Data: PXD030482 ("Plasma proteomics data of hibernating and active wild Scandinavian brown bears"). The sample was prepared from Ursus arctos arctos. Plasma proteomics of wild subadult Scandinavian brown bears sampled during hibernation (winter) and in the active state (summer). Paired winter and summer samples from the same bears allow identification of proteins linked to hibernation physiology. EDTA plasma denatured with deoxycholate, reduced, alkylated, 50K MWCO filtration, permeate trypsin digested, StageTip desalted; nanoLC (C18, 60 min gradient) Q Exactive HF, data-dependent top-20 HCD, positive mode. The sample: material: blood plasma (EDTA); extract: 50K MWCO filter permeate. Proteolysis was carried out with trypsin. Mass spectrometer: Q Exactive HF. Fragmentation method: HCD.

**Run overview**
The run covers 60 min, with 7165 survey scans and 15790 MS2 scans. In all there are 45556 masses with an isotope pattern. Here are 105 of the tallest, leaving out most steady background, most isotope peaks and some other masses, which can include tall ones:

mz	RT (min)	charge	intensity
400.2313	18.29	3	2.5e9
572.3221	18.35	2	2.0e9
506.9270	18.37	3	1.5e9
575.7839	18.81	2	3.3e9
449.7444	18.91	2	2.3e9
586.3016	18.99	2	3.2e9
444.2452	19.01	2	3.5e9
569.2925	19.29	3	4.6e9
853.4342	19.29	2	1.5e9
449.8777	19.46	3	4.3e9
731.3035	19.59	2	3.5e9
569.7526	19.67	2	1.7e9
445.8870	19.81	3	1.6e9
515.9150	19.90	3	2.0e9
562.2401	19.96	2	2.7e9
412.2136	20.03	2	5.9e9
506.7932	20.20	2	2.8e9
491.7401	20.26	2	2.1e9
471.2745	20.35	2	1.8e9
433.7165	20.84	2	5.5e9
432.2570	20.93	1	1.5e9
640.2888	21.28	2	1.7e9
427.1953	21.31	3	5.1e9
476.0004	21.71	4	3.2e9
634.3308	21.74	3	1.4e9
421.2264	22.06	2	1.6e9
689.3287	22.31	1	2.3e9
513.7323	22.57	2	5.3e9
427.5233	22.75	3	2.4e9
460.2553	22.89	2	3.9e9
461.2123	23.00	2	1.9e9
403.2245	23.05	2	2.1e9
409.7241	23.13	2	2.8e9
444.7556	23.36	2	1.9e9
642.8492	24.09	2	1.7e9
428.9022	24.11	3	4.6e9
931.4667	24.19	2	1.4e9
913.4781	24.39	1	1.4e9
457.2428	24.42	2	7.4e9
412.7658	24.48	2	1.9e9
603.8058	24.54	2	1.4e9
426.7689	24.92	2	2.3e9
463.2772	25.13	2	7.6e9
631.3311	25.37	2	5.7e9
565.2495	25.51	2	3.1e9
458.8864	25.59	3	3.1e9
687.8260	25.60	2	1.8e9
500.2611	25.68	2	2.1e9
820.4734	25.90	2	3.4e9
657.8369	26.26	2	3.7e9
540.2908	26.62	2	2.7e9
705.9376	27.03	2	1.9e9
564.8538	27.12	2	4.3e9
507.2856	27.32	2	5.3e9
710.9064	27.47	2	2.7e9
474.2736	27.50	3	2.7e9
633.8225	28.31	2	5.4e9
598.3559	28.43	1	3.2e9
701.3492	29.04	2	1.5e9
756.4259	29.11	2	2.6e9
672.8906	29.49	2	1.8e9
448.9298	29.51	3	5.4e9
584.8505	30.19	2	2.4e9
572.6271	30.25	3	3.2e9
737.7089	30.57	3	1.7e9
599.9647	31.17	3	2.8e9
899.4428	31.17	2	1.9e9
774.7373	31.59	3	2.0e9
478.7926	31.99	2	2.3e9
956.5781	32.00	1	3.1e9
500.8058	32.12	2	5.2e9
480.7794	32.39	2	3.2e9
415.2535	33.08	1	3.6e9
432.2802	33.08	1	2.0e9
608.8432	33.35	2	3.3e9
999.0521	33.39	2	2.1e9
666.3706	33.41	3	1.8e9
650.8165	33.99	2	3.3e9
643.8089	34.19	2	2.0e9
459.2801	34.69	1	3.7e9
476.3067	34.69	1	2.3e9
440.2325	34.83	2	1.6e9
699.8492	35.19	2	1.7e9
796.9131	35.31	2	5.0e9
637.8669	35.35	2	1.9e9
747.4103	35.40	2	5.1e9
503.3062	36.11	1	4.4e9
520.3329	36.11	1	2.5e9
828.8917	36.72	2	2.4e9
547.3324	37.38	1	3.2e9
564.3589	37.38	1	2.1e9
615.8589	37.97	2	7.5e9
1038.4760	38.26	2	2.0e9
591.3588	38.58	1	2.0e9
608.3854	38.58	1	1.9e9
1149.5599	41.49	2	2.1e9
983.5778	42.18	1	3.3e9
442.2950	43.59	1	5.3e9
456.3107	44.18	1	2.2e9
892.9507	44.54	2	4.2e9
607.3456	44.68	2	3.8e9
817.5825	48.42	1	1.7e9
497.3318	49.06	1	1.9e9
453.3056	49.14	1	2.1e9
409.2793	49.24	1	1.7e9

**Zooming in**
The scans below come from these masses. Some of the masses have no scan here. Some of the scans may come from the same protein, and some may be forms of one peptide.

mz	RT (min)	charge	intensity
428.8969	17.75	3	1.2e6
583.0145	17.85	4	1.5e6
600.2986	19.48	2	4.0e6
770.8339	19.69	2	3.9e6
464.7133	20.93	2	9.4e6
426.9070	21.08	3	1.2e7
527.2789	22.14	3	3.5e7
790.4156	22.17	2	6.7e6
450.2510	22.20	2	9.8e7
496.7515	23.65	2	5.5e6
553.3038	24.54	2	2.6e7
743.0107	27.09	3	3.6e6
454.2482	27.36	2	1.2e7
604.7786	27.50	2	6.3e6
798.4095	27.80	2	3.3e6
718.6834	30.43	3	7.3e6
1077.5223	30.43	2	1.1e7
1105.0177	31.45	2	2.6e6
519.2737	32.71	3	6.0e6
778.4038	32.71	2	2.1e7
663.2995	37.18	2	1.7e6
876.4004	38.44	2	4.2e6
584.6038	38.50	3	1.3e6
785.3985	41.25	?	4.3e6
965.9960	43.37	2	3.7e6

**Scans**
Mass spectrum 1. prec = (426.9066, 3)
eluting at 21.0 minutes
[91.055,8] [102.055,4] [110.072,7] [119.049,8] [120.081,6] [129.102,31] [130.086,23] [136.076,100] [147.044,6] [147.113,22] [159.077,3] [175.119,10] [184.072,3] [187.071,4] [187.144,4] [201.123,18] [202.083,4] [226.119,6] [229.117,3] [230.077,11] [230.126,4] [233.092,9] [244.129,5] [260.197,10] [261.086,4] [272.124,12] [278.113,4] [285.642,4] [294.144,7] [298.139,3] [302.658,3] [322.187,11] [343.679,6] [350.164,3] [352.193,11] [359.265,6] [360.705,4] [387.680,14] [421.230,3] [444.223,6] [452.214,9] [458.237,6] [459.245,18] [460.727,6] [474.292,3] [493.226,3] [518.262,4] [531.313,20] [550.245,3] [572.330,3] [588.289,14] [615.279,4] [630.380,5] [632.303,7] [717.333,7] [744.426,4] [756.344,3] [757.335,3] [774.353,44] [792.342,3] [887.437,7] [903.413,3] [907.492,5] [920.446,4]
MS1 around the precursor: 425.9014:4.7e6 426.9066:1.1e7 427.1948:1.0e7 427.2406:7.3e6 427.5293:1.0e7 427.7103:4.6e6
Peak annotations: 147.113 -> y1 | 260.197 -> y2 | 359.265 -> y3 | 474.292 -> y4 | 531.313 -> y5 | 630.380 -> y6 | 744.426 -> y7 | 907.492 -> y8 | 244.129 -> b2 | 920.446 -> b8 | 460.727 -> b8++ | 129.102 -> y1-H2O | 130.086 -> y1-NH3 | 226.119 -> b2-H2O | 518.262 -> b4-NH3 | 632.303 -> b5-NH3 | 903.413 -> b8-NH3 | 452.214 -> b8-NH3++ | 421.230 -> precursor-NH3+++ | 272.124 -> VGD internal | 136.076 -> immonium Y
Proposed peptide: KDKYNVGDVLK [firm]
From: Complement factor H (CFH, A0A452TEI1, Ursus maritimus)
Probable co-eluting peptide: YNDLGEEHFR (3+, m/z 427.19): 175.119 -> y1 | 278.113 -> b2 | 322.187 -> y2 | 459.245 -> y3 | 588.289 -> y4 | 717.333 -> y5 | 774.353 -> y6 | 887.437 -> y7

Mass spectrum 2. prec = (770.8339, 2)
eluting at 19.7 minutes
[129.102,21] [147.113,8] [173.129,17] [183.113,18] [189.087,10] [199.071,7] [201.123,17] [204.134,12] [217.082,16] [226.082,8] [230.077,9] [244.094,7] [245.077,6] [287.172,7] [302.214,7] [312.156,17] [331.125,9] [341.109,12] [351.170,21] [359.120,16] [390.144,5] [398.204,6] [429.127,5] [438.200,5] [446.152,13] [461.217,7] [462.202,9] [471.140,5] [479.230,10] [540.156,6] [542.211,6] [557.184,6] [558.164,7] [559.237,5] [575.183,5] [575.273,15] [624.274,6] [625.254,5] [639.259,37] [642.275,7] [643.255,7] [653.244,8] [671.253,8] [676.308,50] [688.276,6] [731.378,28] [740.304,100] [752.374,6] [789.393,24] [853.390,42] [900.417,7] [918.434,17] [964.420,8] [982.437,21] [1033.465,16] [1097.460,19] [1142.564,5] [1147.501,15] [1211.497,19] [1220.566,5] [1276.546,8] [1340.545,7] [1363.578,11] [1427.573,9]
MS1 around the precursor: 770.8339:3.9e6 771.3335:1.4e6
Peak annotations: 147.113 -> y1 | 204.134 -> y2 | 351.170 -> y3 | 479.230 -> y4 | 639.259 -> y5 | 740.304 -> y6 | 853.390 -> y7 | 982.437 -> y8 | 1097.460 -> y9 | 1211.497 -> y10 | 1340.545 -> y11 | 1427.573 -> y12 | 201.123 -> b2 | 559.237 -> b5 | 688.276 -> b6 | 129.102 -> y1-H2O | 287.172 -> y3-CH4SO | 461.217 -> y4-H2O | 462.202 -> y4-NH3 | 676.308 -> y6-CH4SO | 789.393 -> y7-CH4SO | 918.434 -> y8-CH4SO | 964.420 -> y8-H2O | 1033.465 -> y9-CH4SO | 1147.501 -> y10-CH4SO | 1276.546 -> y11-CH4SO | 1363.578 -> y12-CH4SO | 183.113 -> b2-H2O | 312.156 -> b3-H2O | 542.211 -> b5-NH3 | 671.253 -> b6-NH3 | 173.129 -> a2 | 189.087 -> SE-CO internal | 199.071 -> SE-H2O internal | 217.082 -> SE internal | 226.082 -> EN-H2O internal | 230.077 -> ND internal | 244.094 -> EN internal | 245.077 -> DE internal | 331.125 -> SEN internal | 341.109 -> END-H2O internal | 359.120 -> END internal | 390.144 -> TC(+57.02)Q internal | 446.152 -> SEND internal
Proposed peptide: ISENDEITC(+57.02)QM(+15.99)GK [firm]
From: Complement factor H (CFH, A0A452TEI1, Ursus maritimus)

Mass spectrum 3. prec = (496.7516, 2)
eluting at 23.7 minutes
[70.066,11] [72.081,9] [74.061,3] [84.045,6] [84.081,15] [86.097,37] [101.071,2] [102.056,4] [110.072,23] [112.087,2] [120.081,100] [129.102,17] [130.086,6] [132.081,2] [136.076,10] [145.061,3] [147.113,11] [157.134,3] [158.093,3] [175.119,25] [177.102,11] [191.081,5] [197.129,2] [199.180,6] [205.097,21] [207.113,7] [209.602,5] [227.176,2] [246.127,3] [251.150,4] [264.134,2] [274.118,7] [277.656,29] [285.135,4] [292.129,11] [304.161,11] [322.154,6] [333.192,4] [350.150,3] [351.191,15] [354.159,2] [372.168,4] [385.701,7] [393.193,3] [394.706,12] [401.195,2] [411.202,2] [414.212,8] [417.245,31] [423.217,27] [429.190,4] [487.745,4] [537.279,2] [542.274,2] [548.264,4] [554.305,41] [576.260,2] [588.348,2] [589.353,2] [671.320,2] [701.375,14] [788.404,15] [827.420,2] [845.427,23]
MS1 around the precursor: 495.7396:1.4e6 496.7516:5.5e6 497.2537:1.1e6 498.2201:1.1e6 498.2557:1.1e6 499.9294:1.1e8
Peak annotations: 175.119 -> y1 | 304.161 -> y2 | 417.245 -> y3 | 554.305 -> y4 | 277.656 -> y4++ | 701.375 -> y5 | 351.191 -> y5++ | 788.404 -> y6 | 394.706 -> y6++ | 845.427 -> y7 | 423.217 -> y7++ | 205.097 -> b2 | 292.129 -> b3 | 576.260 -> b5 | 158.093 -> y1-NH3 | 537.279 -> y4-NH3 | 385.701 -> y6-H2O++ | 827.420 -> y7-H2O | 414.212 -> y7-H2O++ | 274.118 -> b3-H2O | 177.102 -> a2 | 264.134 -> a3 | 548.264 -> a5 | 487.745 -> precursor-H2O++ | 145.061 -> GS internal | 251.150 -> HL internal | 285.135 -> FH internal | 354.159 -> SFH-H2O internal | 372.168 -> SFH internal | 429.190 -> GSFH internal | 84.045 -> immonium E-H2O | 86.097 -> immonium L/I | 102.056 -> immonium E | 110.072 -> immonium H | 112.087 -> immonium R-NH3 | 120.081 -> immonium F
Proposed peptide: FGSFHLER [firm]
From: Complement factor H (CFH, A0A452TEI1, Ursus maritimus)

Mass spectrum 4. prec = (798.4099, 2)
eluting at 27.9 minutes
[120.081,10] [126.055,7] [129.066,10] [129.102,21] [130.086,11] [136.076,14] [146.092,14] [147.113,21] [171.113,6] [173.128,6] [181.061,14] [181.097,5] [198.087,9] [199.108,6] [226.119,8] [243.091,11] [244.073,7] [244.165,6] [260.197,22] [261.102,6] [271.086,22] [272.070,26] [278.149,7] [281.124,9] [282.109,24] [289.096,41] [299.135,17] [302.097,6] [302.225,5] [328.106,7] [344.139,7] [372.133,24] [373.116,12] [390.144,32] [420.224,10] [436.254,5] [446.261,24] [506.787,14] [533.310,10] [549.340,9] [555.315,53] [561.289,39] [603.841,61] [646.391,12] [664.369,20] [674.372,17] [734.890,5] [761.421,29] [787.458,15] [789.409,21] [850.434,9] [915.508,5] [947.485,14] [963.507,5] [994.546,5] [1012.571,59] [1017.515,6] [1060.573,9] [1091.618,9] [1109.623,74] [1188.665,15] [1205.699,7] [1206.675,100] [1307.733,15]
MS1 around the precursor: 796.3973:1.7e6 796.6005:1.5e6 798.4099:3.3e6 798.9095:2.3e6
Peak annotations: 147.113 -> y1 | 260.197 -> y2 | 446.261 -> y4 | 561.289 -> y5 | 674.372 -> y6 | 787.458 -> y7 | 915.508 -> y8 | 1012.571 -> y9 | 506.787 -> y9++ | 1109.623 -> y10 | 555.315 -> y10++ | 1206.675 -> y11 | 603.841 -> y11++ | 1307.733 -> y12 | 289.096 -> b2 | 390.144 -> b3 | 129.102 -> y1-H2O | 130.086 -> y1-NH3 | 1091.618 -> y10-H2O | 1188.665 -> y11-H2O | 271.086 -> b2-H2O | 272.070 -> b2-NH3 | 372.133 -> b3-H2O | 373.116 -> b3-NH3 | 1017.515 -> b9-H2O | 261.102 -> a2 | 789.409 -> precursor-H2O++ | 171.113 -> TP-CO internal | 181.097 -> TP-H2O internal | 199.108 -> TP internal | 226.119 -> PQ internal | 302.097 -> N(+0.98)GE internal | 420.224 -> PPPQ internal | 436.254 -> PPQL internal | 533.310 -> PPPQL internal | 549.340 -> PPQLL internal | 646.391 -> PPPQLL internal | 664.369 -> PPQLLN(+0.98) internal
Proposed peptide: QC(+57.02)TPPPQLLN(+0.98)GEIK [firm]
From: Complement factor H (CFH, A0A452TEI1, Ursus maritimus)

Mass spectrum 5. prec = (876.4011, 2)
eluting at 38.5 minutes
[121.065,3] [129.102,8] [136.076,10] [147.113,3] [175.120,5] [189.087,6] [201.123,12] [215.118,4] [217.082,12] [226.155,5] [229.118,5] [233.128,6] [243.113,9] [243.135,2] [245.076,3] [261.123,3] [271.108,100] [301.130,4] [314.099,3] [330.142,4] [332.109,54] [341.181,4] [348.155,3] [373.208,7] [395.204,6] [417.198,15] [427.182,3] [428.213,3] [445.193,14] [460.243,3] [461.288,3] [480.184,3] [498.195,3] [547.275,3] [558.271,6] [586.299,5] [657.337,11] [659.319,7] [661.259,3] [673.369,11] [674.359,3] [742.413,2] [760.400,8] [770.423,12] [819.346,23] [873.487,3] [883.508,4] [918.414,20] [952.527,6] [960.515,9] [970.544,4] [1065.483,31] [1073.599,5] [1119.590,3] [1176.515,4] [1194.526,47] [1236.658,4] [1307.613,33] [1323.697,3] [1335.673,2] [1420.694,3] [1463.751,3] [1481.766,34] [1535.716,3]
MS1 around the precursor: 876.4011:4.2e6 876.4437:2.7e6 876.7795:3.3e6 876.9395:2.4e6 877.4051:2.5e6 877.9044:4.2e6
Peak annotations: 175.120 -> y1 | 395.204 -> y3 | 659.319 -> y5 | 819.346 -> y6 | 918.414 -> y7 | 1065.483 -> y8 | 1307.613 -> y10 | 1420.694 -> y11 | 1535.716 -> y12 | 217.082 -> b2 | 332.109 -> b3 | 445.193 -> b4 | 1194.526 -> b10 | 314.099 -> b3-H2O | 427.182 -> b4-H2O | 1176.515 -> b10-H2O | 189.087 -> a2 | 417.198 -> a4 | 201.123 -> DI-CO internal | 229.118 -> DI internal | 243.135 -> IE internal | 245.076 -> ED internal | 136.076 -> immonium Y
Proposed peptide: SEDIIEFVC(+57.02)TYGYR [firm]
From: Complement factor H (CFH, A0A452TEI1, Ursus maritimus)

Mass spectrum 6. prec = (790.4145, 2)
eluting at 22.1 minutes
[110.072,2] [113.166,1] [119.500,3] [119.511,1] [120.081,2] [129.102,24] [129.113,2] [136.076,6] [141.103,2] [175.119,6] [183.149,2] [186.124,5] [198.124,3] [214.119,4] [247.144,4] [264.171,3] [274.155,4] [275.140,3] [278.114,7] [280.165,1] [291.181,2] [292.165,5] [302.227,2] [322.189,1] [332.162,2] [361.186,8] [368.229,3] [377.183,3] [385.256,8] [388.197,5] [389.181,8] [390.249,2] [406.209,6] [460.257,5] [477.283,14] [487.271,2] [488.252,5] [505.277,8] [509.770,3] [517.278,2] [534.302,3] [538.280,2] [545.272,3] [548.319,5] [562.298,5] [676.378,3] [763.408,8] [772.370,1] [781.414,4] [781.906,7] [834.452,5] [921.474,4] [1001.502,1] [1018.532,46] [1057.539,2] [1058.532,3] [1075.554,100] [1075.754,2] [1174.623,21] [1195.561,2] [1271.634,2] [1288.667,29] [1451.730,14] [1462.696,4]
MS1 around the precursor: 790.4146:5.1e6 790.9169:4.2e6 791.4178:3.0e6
Peak annotations: 175.119 -> y1 | 385.256 -> y3 | 548.319 -> y4 | 676.378 -> y5 | 763.408 -> y6 | 834.452 -> y7 | 921.474 -> y8 | 1018.532 -> y9 | 509.770 -> y9++ | 1075.554 -> y10 | 538.280 -> y10++ | 1174.623 -> y11 | 1288.667 -> y12 | 1451.730 -> y13 | 292.165 -> b2 | 406.209 -> b3 | 505.277 -> b4 | 562.298 -> b5 | 368.229 -> y3-NH3 | 1001.502 -> y9-NH3 | 1057.539 -> y10-H2O | 1058.532 -> y10-NH3 | 1271.634 -> y12-NH3 | 274.155 -> b2-H2O | 275.140 -> b2-NH3 | 388.197 -> b3-H2O | 389.181 -> b3-NH3 | 487.271 -> b4-H2O | 488.252 -> b4-NH3 | 545.272 -> b5-NH3 | 264.171 -> a2 | 477.283 -> a4 | 534.302 -> a5 | 781.414 -> precursor-H2O++ | 781.906 -> precursor-NH3++ | 186.124 -> NV-CO internal | 214.119 -> NV internal | 278.114 -> YN internal | 377.183 -> YNV internal | 129.113 -> immonium R | 136.076 -> immonium Y
Proposed peptide: KYNVGPSASQYPLR [firm]
From: Fibronectin (FN1, A0A452SY29, Ursus maritimus)

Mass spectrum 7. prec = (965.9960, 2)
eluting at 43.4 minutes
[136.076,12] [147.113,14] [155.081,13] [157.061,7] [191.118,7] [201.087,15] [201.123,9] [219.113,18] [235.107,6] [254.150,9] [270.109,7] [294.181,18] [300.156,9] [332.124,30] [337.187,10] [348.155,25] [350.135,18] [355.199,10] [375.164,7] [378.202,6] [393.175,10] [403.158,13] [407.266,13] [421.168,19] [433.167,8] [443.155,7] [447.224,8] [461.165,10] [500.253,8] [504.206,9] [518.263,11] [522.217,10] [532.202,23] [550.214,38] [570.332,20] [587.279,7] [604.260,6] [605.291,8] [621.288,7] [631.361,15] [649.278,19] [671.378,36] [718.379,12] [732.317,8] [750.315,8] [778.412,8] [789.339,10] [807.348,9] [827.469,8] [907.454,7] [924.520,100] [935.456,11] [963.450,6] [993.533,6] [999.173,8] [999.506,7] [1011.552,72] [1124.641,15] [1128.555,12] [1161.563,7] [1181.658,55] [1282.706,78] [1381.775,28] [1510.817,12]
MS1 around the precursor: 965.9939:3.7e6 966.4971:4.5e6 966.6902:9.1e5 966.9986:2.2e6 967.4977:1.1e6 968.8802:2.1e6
Peak annotations: 147.113 -> y1 | 294.181 -> y2 | 407.266 -> y3 | 570.332 -> y4 | 671.378 -> y5 | 827.469 -> y7 | 924.520 -> y8 | 1011.552 -> y9 | 1124.641 -> y10 | 1181.658 -> y11 | 1282.706 -> y12 | 1381.775 -> y13 | 1510.817 -> y14 | 350.135 -> b3 | 421.168 -> b4 | 550.214 -> b5 | 649.278 -> b6 | 807.348 -> b8 | 993.533 -> y9-H2O | 332.124 -> b3-H2O | 403.158 -> b4-H2O | 532.202 -> b5-H2O | 732.317 -> b7-H2O | 789.339 -> b8-H2O | 393.175 -> a4 | 522.217 -> a5 | 621.288 -> a6 | 155.081 -> PG internal | 191.118 -> FA-CO internal | 201.087 -> AE internal | 201.123 -> VT internal | 219.113 -> FA internal | 235.107 -> SF internal | 254.150 -> PGV internal | 300.156 -> AEV internal | 348.155 -> FAE internal | 355.199 -> GLSP internal | 378.202 -> TYL internal | 447.224 -> FAEV internal | 518.263 -> PGVTY internal | 136.076 -> immonium Y
Proposed peptide: N(+0.98)SFAEVTGLSPGVTYLFK [firm]
From: Fibronectin (FN1, A0A452SY29, Ursus maritimus)

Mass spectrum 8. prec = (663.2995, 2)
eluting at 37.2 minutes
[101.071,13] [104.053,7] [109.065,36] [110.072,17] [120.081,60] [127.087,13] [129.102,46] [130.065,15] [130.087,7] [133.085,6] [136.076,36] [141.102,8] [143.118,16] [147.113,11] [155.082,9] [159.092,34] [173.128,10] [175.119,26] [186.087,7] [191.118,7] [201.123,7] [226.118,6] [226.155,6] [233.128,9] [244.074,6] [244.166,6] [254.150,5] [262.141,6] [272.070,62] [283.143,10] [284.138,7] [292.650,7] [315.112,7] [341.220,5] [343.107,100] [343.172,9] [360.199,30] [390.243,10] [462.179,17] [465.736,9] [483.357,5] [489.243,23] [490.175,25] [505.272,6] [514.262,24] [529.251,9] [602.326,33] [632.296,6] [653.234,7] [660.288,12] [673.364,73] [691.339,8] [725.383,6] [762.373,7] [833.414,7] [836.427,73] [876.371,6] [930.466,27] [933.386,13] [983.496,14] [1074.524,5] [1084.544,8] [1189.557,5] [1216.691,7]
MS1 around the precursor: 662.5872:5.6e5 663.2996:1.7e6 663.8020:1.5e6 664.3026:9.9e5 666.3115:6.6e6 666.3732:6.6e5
Peak annotations: 175.119 -> y1 | 360.199 -> y3 | 489.243 -> y4 | 602.326 -> y5 | 673.364 -> y6 | 836.427 -> y7 | 983.496 -> y8 | 272.070 -> b2 | 343.107 -> b3 | 490.175 -> b4 | 653.234 -> b5 | 343.172 -> y3-NH3 | 244.074 -> a2 | 315.112 -> a3 | 462.179 -> a4 | 186.087 -> GQ internal | 101.071 -> immonium Q | 120.081 -> immonium F | 136.076 -> immonium Y
Proposed peptide: C(+57.02)Q(-17.03)AFYALEGQR [fair]
From: Complement factor H (CFH, A0A452TEI1, Ursus maritimus), if the peptide is right

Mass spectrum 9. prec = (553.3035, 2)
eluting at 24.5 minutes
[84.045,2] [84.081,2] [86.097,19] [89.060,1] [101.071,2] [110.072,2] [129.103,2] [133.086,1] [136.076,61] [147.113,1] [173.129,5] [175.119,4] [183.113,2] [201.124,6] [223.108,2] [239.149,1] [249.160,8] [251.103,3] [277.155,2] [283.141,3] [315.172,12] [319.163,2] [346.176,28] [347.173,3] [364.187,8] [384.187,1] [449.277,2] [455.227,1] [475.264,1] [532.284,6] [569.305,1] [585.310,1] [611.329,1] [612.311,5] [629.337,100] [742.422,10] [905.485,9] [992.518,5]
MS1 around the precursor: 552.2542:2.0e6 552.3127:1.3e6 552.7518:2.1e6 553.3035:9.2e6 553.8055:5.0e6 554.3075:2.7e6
Peak annotations: 175.119 -> y1 | 475.264 -> y4 | 532.284 -> y5 | 629.337 -> y6 | 315.172 -> y6++ | 742.422 -> y7 | 905.485 -> y8 | 992.518 -> y9 | 201.124 -> b2 | 364.187 -> b3 | 611.329 -> y6-H2O | 612.311 -> y6-NH3 | 183.113 -> b2-H2O | 346.176 -> b3-H2O | 173.129 -> a2 | 223.108 -> SY-CO internal | 249.160 -> YL-CO internal | 251.103 -> SY internal | 277.155 -> YL internal | 283.141 -> PGQ internal | 384.187 -> PGQT internal | 455.227 -> PGQTA internal | 84.045 -> immonium Q-NH3 | 86.097 -> immonium L/I | 101.071 -> immonium Q | 136.076 -> immonium Y
Proposed peptide: LSYLPGQTAR [firm]
From: Complement factor H (CFH, A0A452TEI1, Ursus maritimus)

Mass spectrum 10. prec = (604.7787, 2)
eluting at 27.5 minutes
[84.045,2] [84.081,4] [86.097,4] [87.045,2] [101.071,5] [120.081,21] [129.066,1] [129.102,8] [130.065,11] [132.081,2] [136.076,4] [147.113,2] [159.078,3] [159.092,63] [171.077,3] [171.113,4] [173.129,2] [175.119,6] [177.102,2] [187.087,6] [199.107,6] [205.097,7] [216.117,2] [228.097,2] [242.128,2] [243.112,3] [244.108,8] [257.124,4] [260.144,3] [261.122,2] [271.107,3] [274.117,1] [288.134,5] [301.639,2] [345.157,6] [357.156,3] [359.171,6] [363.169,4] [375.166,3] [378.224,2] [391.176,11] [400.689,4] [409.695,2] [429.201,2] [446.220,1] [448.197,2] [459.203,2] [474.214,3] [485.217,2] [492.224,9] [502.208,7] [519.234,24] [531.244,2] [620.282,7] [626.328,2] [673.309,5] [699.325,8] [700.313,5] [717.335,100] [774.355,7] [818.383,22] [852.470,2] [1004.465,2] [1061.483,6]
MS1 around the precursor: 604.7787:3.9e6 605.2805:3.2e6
Peak annotations: 175.119 -> y1 | 519.234 -> y4 | 620.282 -> y5 | 717.335 -> y6 | 359.171 -> y6++ | 818.383 -> y7 | 409.695 -> y7++ | 1004.465 -> y8 | 1061.483 -> y9 | 531.244 -> y9++ | 205.097 -> b2 | 391.176 -> b3 | 492.224 -> b4 | 502.208 -> y4-NH3 | 301.639 -> y5-H2O++ | 699.325 -> y6-H2O | 700.313 -> y6-NH3 | 400.689 -> y7-H2O++ | 187.087 -> b2-H2O | 474.214 -> b4-H2O | 177.102 -> a2 | 171.113 -> TP-CO internal | 199.107 -> TP internal | 244.108 -> GW internal | 288.134 -> WT internal | 345.157 -> GWT internal | 120.081 -> immonium F | 159.092 -> immonium W
Proposed peptide: FGWTPTPSC(+57.02)R [firm]
From: Complement factor H (CFH, A0A452TEI1, Ursus maritimus)

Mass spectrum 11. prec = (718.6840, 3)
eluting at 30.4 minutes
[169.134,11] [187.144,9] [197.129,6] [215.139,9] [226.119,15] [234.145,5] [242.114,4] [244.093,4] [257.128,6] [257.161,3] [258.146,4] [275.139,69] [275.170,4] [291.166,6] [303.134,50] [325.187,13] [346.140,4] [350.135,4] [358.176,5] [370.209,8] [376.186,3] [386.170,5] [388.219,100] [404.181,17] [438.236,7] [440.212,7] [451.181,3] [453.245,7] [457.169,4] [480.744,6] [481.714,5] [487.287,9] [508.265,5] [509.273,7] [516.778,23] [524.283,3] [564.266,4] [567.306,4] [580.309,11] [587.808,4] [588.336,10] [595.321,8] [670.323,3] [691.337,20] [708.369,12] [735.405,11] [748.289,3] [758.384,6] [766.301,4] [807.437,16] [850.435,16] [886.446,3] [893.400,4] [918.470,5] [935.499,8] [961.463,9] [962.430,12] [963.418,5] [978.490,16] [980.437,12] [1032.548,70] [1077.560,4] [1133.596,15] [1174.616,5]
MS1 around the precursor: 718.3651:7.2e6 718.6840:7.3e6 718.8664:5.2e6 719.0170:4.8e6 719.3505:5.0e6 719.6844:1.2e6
Peak annotations: 234.145 -> y2 | 291.166 -> y3 | 388.219 -> y4 | 487.287 -> y5 | 588.336 -> y6 | 735.405 -> y7 | 850.435 -> y8 | 978.490 -> y9 | 1077.560 -> y10 | 1174.616 -> y11 | 587.808 -> y11++ | 215.139 -> b2 | 564.266 -> b5 | 893.400 -> b9 | 980.437 -> b10 | 370.209 -> y4-H2O | 961.463 -> y9-NH3 | 480.744 -> y9-H2O++ | 197.129 -> b2-H2O | 962.430 -> b10-H2O | 187.144 -> a2 | 242.114 -> PGS internal | 325.187 -> PVQ internal | 350.135 -> YGE internal | 440.212 -> PVQD internal | 451.181 -> TYGE internal
Proposed peptide: ITYGETGGNSPVQDFTVPGSK [firm]
From: Fibronectin (FN1, A0A452SY29, Ursus maritimus)

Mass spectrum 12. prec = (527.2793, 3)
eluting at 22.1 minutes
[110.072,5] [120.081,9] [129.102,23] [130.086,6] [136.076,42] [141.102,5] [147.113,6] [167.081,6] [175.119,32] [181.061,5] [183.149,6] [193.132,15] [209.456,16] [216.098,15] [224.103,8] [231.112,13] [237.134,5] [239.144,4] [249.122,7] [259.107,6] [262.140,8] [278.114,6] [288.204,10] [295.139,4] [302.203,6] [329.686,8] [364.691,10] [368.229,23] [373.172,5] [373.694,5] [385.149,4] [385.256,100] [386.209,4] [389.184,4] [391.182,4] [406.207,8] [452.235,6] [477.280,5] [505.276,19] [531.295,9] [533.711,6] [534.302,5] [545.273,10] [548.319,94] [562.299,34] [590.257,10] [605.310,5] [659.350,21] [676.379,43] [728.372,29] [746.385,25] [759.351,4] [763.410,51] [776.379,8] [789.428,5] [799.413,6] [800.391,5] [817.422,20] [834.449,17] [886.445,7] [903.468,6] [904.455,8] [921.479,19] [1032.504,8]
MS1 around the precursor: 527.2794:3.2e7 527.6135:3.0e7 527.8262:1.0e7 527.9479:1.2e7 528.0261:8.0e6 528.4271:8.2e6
The same neutral mass as scan 6, in a different charge state and at about the same time. Shared peaks include scan 6's b5, y1, y3, y4, y5, y6, y7 and y8.
Peak annotations: 175.119 -> y1 | 288.204 -> y2 | 385.256 -> y3 | 193.132 -> y3++ | 548.319 -> y4 | 676.379 -> y5 | 763.410 -> y6 | 834.449 -> y7 | 921.479 -> y8 | 406.207 -> b3 | 505.276 -> b4 | 562.299 -> b5 | 659.350 -> b6 | 746.385 -> b7 | 373.694 -> b7++ | 817.422 -> b8 | 904.455 -> b9 | 1032.504 -> b10 | 368.229 -> y3-NH3 | 531.295 -> y4-NH3 | 903.468 -> y8-H2O | 452.235 -> y8-H2O++ | 389.184 -> b3-NH3 | 545.273 -> b5-NH3 | 728.372 -> b7-H2O | 364.691 -> b7-H2O++ | 799.413 -> b8-H2O | 800.391 -> b8-NH3 | 886.445 -> b9-H2O | 477.280 -> a4 | 534.302 -> a5 | 789.428 -> a8 | 216.098 -> SQ internal | 278.114 -> YN internal | 136.076 -> immonium Y
Proposed peptide: KYNVGPSASQYPLR [firm]
From: Fibronectin (FN1, A0A452SY29, Ursus maritimus)

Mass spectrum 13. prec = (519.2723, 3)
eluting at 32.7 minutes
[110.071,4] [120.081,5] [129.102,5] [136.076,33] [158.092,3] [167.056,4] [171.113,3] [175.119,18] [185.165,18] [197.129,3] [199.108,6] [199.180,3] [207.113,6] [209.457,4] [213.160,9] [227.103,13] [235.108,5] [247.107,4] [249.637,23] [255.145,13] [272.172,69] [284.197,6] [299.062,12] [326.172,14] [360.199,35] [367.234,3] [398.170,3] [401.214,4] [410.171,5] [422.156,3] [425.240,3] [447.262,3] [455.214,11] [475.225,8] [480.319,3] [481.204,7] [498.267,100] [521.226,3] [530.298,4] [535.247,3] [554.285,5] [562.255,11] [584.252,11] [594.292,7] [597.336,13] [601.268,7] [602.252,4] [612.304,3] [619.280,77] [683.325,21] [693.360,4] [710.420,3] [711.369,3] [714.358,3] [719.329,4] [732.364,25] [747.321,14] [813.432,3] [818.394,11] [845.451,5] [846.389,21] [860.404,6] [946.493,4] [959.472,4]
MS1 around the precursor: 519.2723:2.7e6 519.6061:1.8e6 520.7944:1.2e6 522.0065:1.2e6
Peak annotations: 175.119 -> y1 | 272.172 -> y2 | 401.214 -> y3 | 498.267 -> y4 | 249.637 -> y4++ | 597.336 -> y5 | 710.420 -> y6 | 197.129 -> b2 | 326.172 -> b3 | 425.240 -> b4 | 554.285 -> b5 | 683.325 -> b6 | 846.389 -> b7 | 959.472 -> b8 | 158.092 -> y1-NH3 | 255.145 -> y2-NH3 | 818.394 -> a7 | 185.165 -> LV-CO internal | 199.108 -> PE-CO internal | 213.160 -> LV internal | 227.103 -> PE internal | 422.156 -> EEY internal | 455.214 -> PEVE internal | 521.226 -> VEEY internal | 747.321 -> PEVEEY internal | 136.076 -> immonium Y
Proposed peptide: VPEVEEYLVPEPR [firm]
From: Complement factor H (CFH, A0A452TEI1, Ursus maritimus)

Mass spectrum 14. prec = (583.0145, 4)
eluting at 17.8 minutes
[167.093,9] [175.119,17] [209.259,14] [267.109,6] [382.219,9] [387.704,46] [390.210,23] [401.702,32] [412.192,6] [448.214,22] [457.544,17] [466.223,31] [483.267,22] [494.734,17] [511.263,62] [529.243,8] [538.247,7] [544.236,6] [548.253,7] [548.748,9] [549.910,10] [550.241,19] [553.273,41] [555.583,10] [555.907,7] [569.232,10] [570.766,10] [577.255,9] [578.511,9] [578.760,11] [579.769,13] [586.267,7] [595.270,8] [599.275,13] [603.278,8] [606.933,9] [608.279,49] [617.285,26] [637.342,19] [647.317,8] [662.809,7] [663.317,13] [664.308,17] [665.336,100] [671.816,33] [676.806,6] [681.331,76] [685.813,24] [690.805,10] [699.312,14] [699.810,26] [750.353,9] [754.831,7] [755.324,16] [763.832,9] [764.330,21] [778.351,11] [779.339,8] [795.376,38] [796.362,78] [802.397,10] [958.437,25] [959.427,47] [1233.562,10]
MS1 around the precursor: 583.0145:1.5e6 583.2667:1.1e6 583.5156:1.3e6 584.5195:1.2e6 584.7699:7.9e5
Peak annotations: 175.119 -> y1 | 390.210 -> y3 | 553.273 -> y4 | 681.331 -> y5 | 796.362 -> y6 | 959.427 -> y7 | 548.748 -> y8++ | 577.255 -> y9++ | 699.810 -> y12++ | 764.330 -> y13++ | 606.933 -> y16+++ | 382.219 -> b4 | 511.263 -> b5 | 665.336 -> b7 | 802.397 -> b8 | 401.702 -> b8++ | 466.223 -> b9++ | 494.734 -> b10++ | 538.247 -> b11++ | 1233.562 -> b13 | 617.285 -> b13++ | 685.813 -> b14++ | 457.544 -> b14+++ | 550.241 -> b16+++ | 663.317 -> y5-H2O | 664.308 -> y5-NH3 | 778.351 -> y6-H2O | 779.339 -> y6-NH3 | 690.805 -> y12-H2O++ | 755.324 -> y13-H2O++ | 529.243 -> b11-H2O++ | 579.769 -> b12-H2O++ | 608.279 -> b13-H2O++ | 676.806 -> b14-H2O++ | 483.267 -> a5 | 637.342 -> a7 | 578.511 -> precursor-H2O++++ | 578.760 -> precursor-NH3++++ | 267.109 -> HE internal
Proposed peptide: RPGAEPGHEGSTGHYN(+0.98)QYSQR [firm]
From: Fibronectin (FN1, A0A452SY29, Ursus maritimus)

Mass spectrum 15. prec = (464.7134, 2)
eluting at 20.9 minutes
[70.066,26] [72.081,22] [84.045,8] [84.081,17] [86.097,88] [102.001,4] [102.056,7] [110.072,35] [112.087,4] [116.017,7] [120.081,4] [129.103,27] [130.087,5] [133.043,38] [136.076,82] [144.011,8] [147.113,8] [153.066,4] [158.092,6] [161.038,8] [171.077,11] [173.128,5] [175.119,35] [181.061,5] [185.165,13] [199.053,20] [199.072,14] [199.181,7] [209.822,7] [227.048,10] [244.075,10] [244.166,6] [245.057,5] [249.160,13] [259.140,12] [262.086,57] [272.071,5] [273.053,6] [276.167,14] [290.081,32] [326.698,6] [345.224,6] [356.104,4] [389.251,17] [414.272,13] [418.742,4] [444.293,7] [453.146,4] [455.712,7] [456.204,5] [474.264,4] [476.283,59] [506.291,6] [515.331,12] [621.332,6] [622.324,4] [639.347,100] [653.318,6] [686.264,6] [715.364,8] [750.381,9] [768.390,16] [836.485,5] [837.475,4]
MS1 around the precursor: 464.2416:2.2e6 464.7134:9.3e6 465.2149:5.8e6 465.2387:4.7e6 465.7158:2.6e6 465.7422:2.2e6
Peak annotations: 175.119 -> y1 | 276.167 -> y2 | 389.251 -> y3 | 476.283 -> y4 | 639.347 -> y5 | 768.390 -> y6 | 290.081 -> b2 | 453.146 -> b3 | 158.092 -> y1-NH3 | 259.140 -> y2-NH3 | 621.332 -> y5-H2O | 622.324 -> y5-NH3 | 750.381 -> y6-H2O | 272.071 -> b2-H2O | 133.043 -> a1 | 262.086 -> a2 | 455.712 -> precursor-H2O++ | 456.204 -> precursor-NH3++ | 84.045 -> immonium E-H2O | 86.097 -> immonium L/I | 102.056 -> immonium E | 112.087 -> immonium R-NH3 | 136.076 -> immonium Y
Proposed peptide: C(+57.02)EYSLTR [firm]
From: Complement factor H (CFH, A0A452TEI1, Ursus maritimus)

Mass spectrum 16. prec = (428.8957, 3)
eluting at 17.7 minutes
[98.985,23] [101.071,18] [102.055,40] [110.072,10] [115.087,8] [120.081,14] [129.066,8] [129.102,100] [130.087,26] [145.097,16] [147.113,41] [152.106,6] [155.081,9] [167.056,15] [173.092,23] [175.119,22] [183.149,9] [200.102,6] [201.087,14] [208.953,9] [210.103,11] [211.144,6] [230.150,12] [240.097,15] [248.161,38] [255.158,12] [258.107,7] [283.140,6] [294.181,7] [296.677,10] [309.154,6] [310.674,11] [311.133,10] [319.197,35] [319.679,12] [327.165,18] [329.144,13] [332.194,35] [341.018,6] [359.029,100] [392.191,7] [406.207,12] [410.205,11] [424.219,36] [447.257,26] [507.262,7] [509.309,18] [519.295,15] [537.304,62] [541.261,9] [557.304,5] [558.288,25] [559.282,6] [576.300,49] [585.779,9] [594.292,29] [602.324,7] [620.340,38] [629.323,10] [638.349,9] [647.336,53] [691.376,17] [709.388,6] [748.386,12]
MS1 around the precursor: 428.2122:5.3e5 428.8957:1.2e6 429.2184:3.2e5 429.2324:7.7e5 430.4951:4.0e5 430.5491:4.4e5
Peak annotations: 147.113 -> y1 | 248.161 -> y2 | 319.197 -> y3 | 447.257 -> y4 | 576.300 -> y5 | 647.336 -> y6 | 748.386 -> y7 | 327.165 -> b3 | 424.219 -> b4 | 537.304 -> b5 | 638.349 -> b6 | 319.679 -> b6++ | 709.388 -> b7 | 129.102 -> y1-H2O | 130.087 -> y1-NH3 | 230.150 -> y2-H2O | 558.288 -> y5-H2O | 629.323 -> y6-H2O | 309.154 -> b3-H2O | 155.081 -> b3-H2O++ | 406.207 -> b4-H2O | 519.295 -> b5-H2O | 620.340 -> b6-H2O | 310.674 -> b6-H2O++ | 691.376 -> b7-H2O | 102.055 -> a1 | 509.309 -> a5 | 145.097 -> TA-CO internal | 173.092 -> TA internal | 183.149 -> PL-CO internal | 200.102 -> QA internal | 201.087 -> AE internal | 211.144 -> PL internal | 240.097 -> EQ-H2O internal | 258.107 -> EQ internal | 311.133 -> AEQ-H2O internal | 329.144 -> AEQ internal | 101.071 -> immonium Q
Proposed peptide: ES(-18.01)KPLTAEQATK [fair] or E(-18.01)SKPLTAEQATK [speculative]
From: Fibronectin (FN1, A0A452SY29, Ursus maritimus)

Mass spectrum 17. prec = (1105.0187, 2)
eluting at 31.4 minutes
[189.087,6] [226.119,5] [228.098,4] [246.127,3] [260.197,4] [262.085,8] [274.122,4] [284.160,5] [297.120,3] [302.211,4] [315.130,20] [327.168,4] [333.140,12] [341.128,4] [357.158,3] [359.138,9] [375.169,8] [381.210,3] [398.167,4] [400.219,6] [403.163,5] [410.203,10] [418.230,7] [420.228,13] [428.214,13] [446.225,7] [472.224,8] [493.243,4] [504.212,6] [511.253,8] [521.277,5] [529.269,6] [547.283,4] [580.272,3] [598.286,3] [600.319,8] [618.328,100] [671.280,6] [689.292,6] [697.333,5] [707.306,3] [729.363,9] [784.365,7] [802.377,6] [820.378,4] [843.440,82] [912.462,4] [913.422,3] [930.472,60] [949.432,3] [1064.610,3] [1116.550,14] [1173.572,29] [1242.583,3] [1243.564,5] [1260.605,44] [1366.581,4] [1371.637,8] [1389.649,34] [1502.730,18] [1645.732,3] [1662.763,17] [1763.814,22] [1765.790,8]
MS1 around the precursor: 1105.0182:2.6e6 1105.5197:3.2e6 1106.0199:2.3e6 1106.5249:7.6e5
Peak annotations: 260.197 -> y2 | 420.228 -> y3 | 521.277 -> y4 | 618.328 -> y5 | 843.440 -> y7 | 930.472 -> y8 | 1116.550 -> y9 | 1173.572 -> y10 | 1260.605 -> y11 | 1389.649 -> y12 | 1502.730 -> y13 | 1662.763 -> y14 | 1763.814 -> y15 | 189.087 -> b2 | 333.140 -> b4 | 446.225 -> b5 | 707.306 -> b7 | 949.432 -> b9 | 600.319 -> y5-H2O | 729.363 -> y6-NH3 | 912.462 -> y8-H2O | 1371.637 -> y12-H2O | 1645.732 -> y14-NH3 | 228.098 -> b3-H2O | 315.130 -> b4-H2O | 428.214 -> b5-H2O | 689.292 -> b7-H2O | 802.377 -> b8-H2O | 418.230 -> a5 | 226.119 -> PQ internal | 246.127 -> C(+57.02)L-CO internal | 262.085 -> TC(+57.02) internal | 274.122 -> C(+57.02)L internal | 327.168 -> QPT internal | 341.128 -> PTC(+57.02)-H2O internal | 357.158 -> ITC(+57.02)-H2O internal | 359.138 -> PTC(+57.02) internal | 375.169 -> ITC(+57.02) internal | 403.163 -> C(+57.02)LE internal | 410.203 -> SPQP internal | 472.224 -> PTC(+57.02)I internal | 504.212 -> TC(+57.02)LE internal | 697.333 -> PQPTC(+57.02)I internal
Proposed peptide: TSGSITC(+57.02)LESGWSPQPTC(+57.02)IK [firm]
From: Complement factor H (CFH, A0A452TEI1, Ursus maritimus)

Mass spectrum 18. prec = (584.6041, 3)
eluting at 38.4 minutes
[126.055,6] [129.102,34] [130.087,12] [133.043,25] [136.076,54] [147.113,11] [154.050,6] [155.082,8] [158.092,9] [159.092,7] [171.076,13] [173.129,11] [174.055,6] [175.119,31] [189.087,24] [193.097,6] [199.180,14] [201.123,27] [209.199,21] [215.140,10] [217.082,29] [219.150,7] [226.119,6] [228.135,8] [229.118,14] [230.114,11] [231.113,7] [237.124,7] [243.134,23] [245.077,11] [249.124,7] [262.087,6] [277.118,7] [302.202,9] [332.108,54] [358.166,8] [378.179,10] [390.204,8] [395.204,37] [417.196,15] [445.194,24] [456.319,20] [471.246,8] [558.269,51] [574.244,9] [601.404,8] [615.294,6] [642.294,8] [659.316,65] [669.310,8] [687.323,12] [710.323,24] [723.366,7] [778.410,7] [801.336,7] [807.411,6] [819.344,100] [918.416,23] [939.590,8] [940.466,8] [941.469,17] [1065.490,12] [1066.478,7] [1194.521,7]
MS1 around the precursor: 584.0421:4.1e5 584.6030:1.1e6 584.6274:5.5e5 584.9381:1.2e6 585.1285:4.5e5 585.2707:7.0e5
The same neutral mass as scan 5, at another charge and at about the same time. Shared peaks include that scan's b4, b10, y1, y3, y5, y6, y7 and y8.
Peak annotations: 175.119 -> y1 | 395.204 -> y3 | 659.316 -> y5 | 819.344 -> y6 | 918.416 -> y7 | 1065.490 -> y8 | 217.082 -> b2 | 332.108 -> b3 | 445.194 -> b4 | 558.269 -> b5 | 687.323 -> b6 | 1194.521 -> b10 | 158.092 -> y1-NH3 | 378.179 -> y3-NH3 | 642.294 -> y5-NH3 | 801.336 -> y6-H2O | 669.310 -> b6-H2O | 189.087 -> a2 | 417.196 -> a4 | 201.123 -> DI-CO internal | 215.140 -> IE-CO internal | 229.118 -> DI internal | 243.134 -> IE internal | 245.077 -> ED internal | 249.124 -> EF-CO internal | 262.087 -> C(+57.02)T internal | 277.118 -> EF internal | 390.204 -> IEF internal | 471.246 -> EDII internal | 133.043 -> immonium C(cam) | 136.076 -> immonium Y
Proposed peptide: SEDIIEFVC(+57.02)TYGYR [firm]
From: Complement factor H (CFH, A0A452TEI1, Ursus maritimus)

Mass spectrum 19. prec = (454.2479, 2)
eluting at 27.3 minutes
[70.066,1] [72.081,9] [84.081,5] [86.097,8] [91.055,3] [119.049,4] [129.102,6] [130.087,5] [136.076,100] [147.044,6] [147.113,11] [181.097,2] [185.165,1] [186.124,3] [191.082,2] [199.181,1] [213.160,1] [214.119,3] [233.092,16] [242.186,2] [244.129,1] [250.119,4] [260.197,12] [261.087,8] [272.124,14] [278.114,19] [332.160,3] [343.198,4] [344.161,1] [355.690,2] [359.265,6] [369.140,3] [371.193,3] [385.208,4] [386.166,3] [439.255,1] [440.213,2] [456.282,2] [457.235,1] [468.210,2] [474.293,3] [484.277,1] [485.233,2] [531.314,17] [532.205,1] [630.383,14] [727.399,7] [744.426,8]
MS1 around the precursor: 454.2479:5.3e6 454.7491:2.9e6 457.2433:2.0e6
Against scan 1, this peptide measures about 371.22 Da lighter. Recurring here: that scan's y1, y2, y3, y4, y5, y6 and y7.
Peak annotations: 147.113 -> y1 | 260.197 -> y2 | 359.265 -> y3 | 474.293 -> y4 | 531.314 -> y5 | 630.383 -> y6 | 744.426 -> y7 | 278.114 -> b2 | 129.102 -> y1-H2O | 130.087 -> y1-NH3 | 242.186 -> y2-H2O | 456.282 -> y4-H2O | 727.399 -> y7-NH3 | 261.087 -> b2-NH3 | 532.205 -> b5-NH3 | 250.119 -> a2 | 185.165 -> VL-CO internal | 186.124 -> NV-CO internal | 213.160 -> VL internal | 214.119 -> NV internal | 272.124 -> VGD internal | 371.193 -> VGDV internal | 385.208 -> GDVL internal | 386.166 -> NVGD internal | 72.081 -> immonium V | 84.081 -> immonium K-NH3 | 86.097 -> immonium L/I | 136.076 -> immonium Y
Proposed peptide: YNVGDVLK [firm]
From: Complement factor H (CFH, A0A452TEI1, Ursus maritimus)

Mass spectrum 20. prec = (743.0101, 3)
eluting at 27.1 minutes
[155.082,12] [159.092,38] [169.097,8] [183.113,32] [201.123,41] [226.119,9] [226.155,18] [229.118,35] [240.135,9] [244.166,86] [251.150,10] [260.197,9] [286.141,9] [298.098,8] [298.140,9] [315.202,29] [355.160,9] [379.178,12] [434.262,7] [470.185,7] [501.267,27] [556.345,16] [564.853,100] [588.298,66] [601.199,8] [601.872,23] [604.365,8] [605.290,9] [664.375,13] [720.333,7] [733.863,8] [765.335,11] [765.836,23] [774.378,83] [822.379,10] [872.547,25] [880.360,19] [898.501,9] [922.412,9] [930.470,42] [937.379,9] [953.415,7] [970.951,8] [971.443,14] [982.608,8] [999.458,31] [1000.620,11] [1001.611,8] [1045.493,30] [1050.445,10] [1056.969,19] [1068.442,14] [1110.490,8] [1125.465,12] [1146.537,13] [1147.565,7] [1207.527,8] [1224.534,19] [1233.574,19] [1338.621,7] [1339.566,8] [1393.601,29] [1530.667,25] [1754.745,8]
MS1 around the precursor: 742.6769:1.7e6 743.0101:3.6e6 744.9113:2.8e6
Peak annotations: 244.166 -> y2 | 315.202 -> y3 | 501.267 -> y5 | 588.298 -> y6 | 774.378 -> y7 | 930.470 -> y9 | 1045.493 -> y10 | 1146.537 -> y11 | 1233.574 -> y12 | 1393.601 -> y13 | 1530.667 -> y14 | 765.836 -> y14++ | 822.379 -> y15++ | 922.412 -> y17++ | 970.951 -> y18++ | 999.458 -> y19++ | 1056.969 -> y20++ | 229.118 -> b2 | 286.141 -> b3 | 226.155 -> y2-H2O | 379.178 -> y7-NH3++ | 201.123 -> a2 | 155.082 -> GP internal | 169.097 -> PA internal | 226.119 -> GPA internal | 251.150 -> IH internal | 298.098 -> HC(+57.02) internal | 298.140 -> PAE internal | 355.160 -> GPAE internal | 159.092 -> immonium W
Proposed peptide: LDGPAEIHC(+57.02)STN(+0.98)GVWSGEAPK with an M+1 precursor [good]
From: Complement factor H (CFH, A0A452TEI1, Ursus maritimus)

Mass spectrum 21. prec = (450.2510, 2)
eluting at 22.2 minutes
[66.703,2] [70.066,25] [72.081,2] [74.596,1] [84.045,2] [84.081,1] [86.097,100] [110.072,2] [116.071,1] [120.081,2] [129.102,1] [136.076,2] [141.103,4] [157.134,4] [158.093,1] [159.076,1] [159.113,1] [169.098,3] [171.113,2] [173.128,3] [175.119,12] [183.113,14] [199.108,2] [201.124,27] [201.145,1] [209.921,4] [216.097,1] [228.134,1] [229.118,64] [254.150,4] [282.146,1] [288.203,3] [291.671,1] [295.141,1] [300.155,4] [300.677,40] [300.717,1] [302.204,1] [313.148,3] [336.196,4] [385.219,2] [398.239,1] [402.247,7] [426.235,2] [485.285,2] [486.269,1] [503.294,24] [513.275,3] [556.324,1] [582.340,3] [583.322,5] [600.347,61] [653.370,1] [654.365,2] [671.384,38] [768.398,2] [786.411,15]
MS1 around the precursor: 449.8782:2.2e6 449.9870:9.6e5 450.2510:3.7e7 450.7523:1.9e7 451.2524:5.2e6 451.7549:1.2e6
Peak annotations: 175.119 -> y1 | 288.203 -> y2 | 402.247 -> y3 | 503.294 -> y4 | 600.347 -> y5 | 300.677 -> y5++ | 671.384 -> y6 | 336.196 -> y6++ | 786.411 -> y7 | 229.118 -> b2 | 300.155 -> b3 | 158.093 -> y1-NH3 | 385.219 -> y3-NH3 | 485.285 -> y4-H2O | 486.269 -> y4-NH3 | 582.340 -> y5-H2O | 583.322 -> y5-NH3 | 291.671 -> y5-H2O++ | 653.370 -> y6-H2O | 768.398 -> y7-H2O | 282.146 -> b3-H2O | 201.124 -> a2 | 141.103 -> AP-CO internal | 169.098 -> AP internal | 171.113 -> PT-CO internal | 199.108 -> PT internal | 216.097 -> TN internal | 228.134 -> NL internal | 295.141 -> PTN-H2O internal | 313.148 -> PTN internal | 426.235 -> PTNL internal | 70.066 -> immonium P | 86.097 -> immonium L/I
Proposed peptide: LDAPTNLR [firm]
From: Fibronectin (FN1, A0A452SY29, Ursus maritimus)

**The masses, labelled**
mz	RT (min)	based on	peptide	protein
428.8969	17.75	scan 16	ES(-18.01)KPLTAEQATK (site uncertain)	FN1
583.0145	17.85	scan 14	RPGAEPGHEGSTGHYN(+0.98)QYSQR	FN1
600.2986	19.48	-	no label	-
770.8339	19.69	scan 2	ISENDEITC(+57.02)QM(+15.99)GK	CFH
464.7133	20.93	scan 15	C(+57.02)EYSLTR	CFH
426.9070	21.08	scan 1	KDKYNVGDVLK	CFH
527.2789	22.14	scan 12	KYNVGPSASQYPLR	FN1
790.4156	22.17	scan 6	KYNVGPSASQYPLR	FN1
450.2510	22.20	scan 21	LDAPTNLR	FN1
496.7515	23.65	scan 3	FGSFHLER	CFH
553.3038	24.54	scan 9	LSYLPGQTAR	CFH
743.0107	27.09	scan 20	LDGPAEIHC(+57.02)STN(+0.98)GVWSGEAPK with an M+1 precursor	CFH
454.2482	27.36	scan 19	YNVGDVLK	CFH
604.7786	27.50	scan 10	FGWTPTPSC(+57.02)R	CFH
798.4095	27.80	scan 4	QC(+57.02)TPPPQLLN(+0.98)GEIK	CFH
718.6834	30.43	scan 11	ITYGETGGNSPVQDFTVPGSK	FN1
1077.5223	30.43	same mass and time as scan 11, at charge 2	ITYGETGGNSPVQDFTVPGSK	FN1
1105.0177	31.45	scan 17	TSGSITC(+57.02)LESGWSPQPTC(+57.02)IK	CFH
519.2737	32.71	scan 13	VPEVEEYLVPEPR	CFH
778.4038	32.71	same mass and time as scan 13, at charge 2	VPEVEEYLVPEPR	CFH
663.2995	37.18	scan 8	C(+57.02)Q(-17.03)AFYALEGQR (uncertain)	CFH, if the peptide is right
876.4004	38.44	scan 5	SEDIIEFVC(+57.02)TYGYR	CFH
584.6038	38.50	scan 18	SEDIIEFVC(+57.02)TYGYR	CFH
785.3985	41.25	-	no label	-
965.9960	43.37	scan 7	N(+0.98)SFAEVTGLSPGVTYLFK	FN1

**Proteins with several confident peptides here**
- Scans 1, 2, 3, 4, 5, 9, 10, 13, 15, 17, 18, 19 and 20: 12 peptides of Complement factor H (CFH, A0A452TEI1, Ursus maritimus). These scans cover residues 89-96, 180-200, 250-259, 484-503, 566-589, 624-637, 748-754, 905-917, 979-988 and 1107-1120 of its 1143 residues. Scan 8 may belong here too.
- Scans 6, 7, 11, 12, 14, 16 and 21: 6 peptides of Fibronectin (FN1, A0A452SY29, Ursus maritimus). These scans cover residues 959-976, 985-1004, 1041-1054, 1571-1591 and 2426-2446 of its 2476 residues.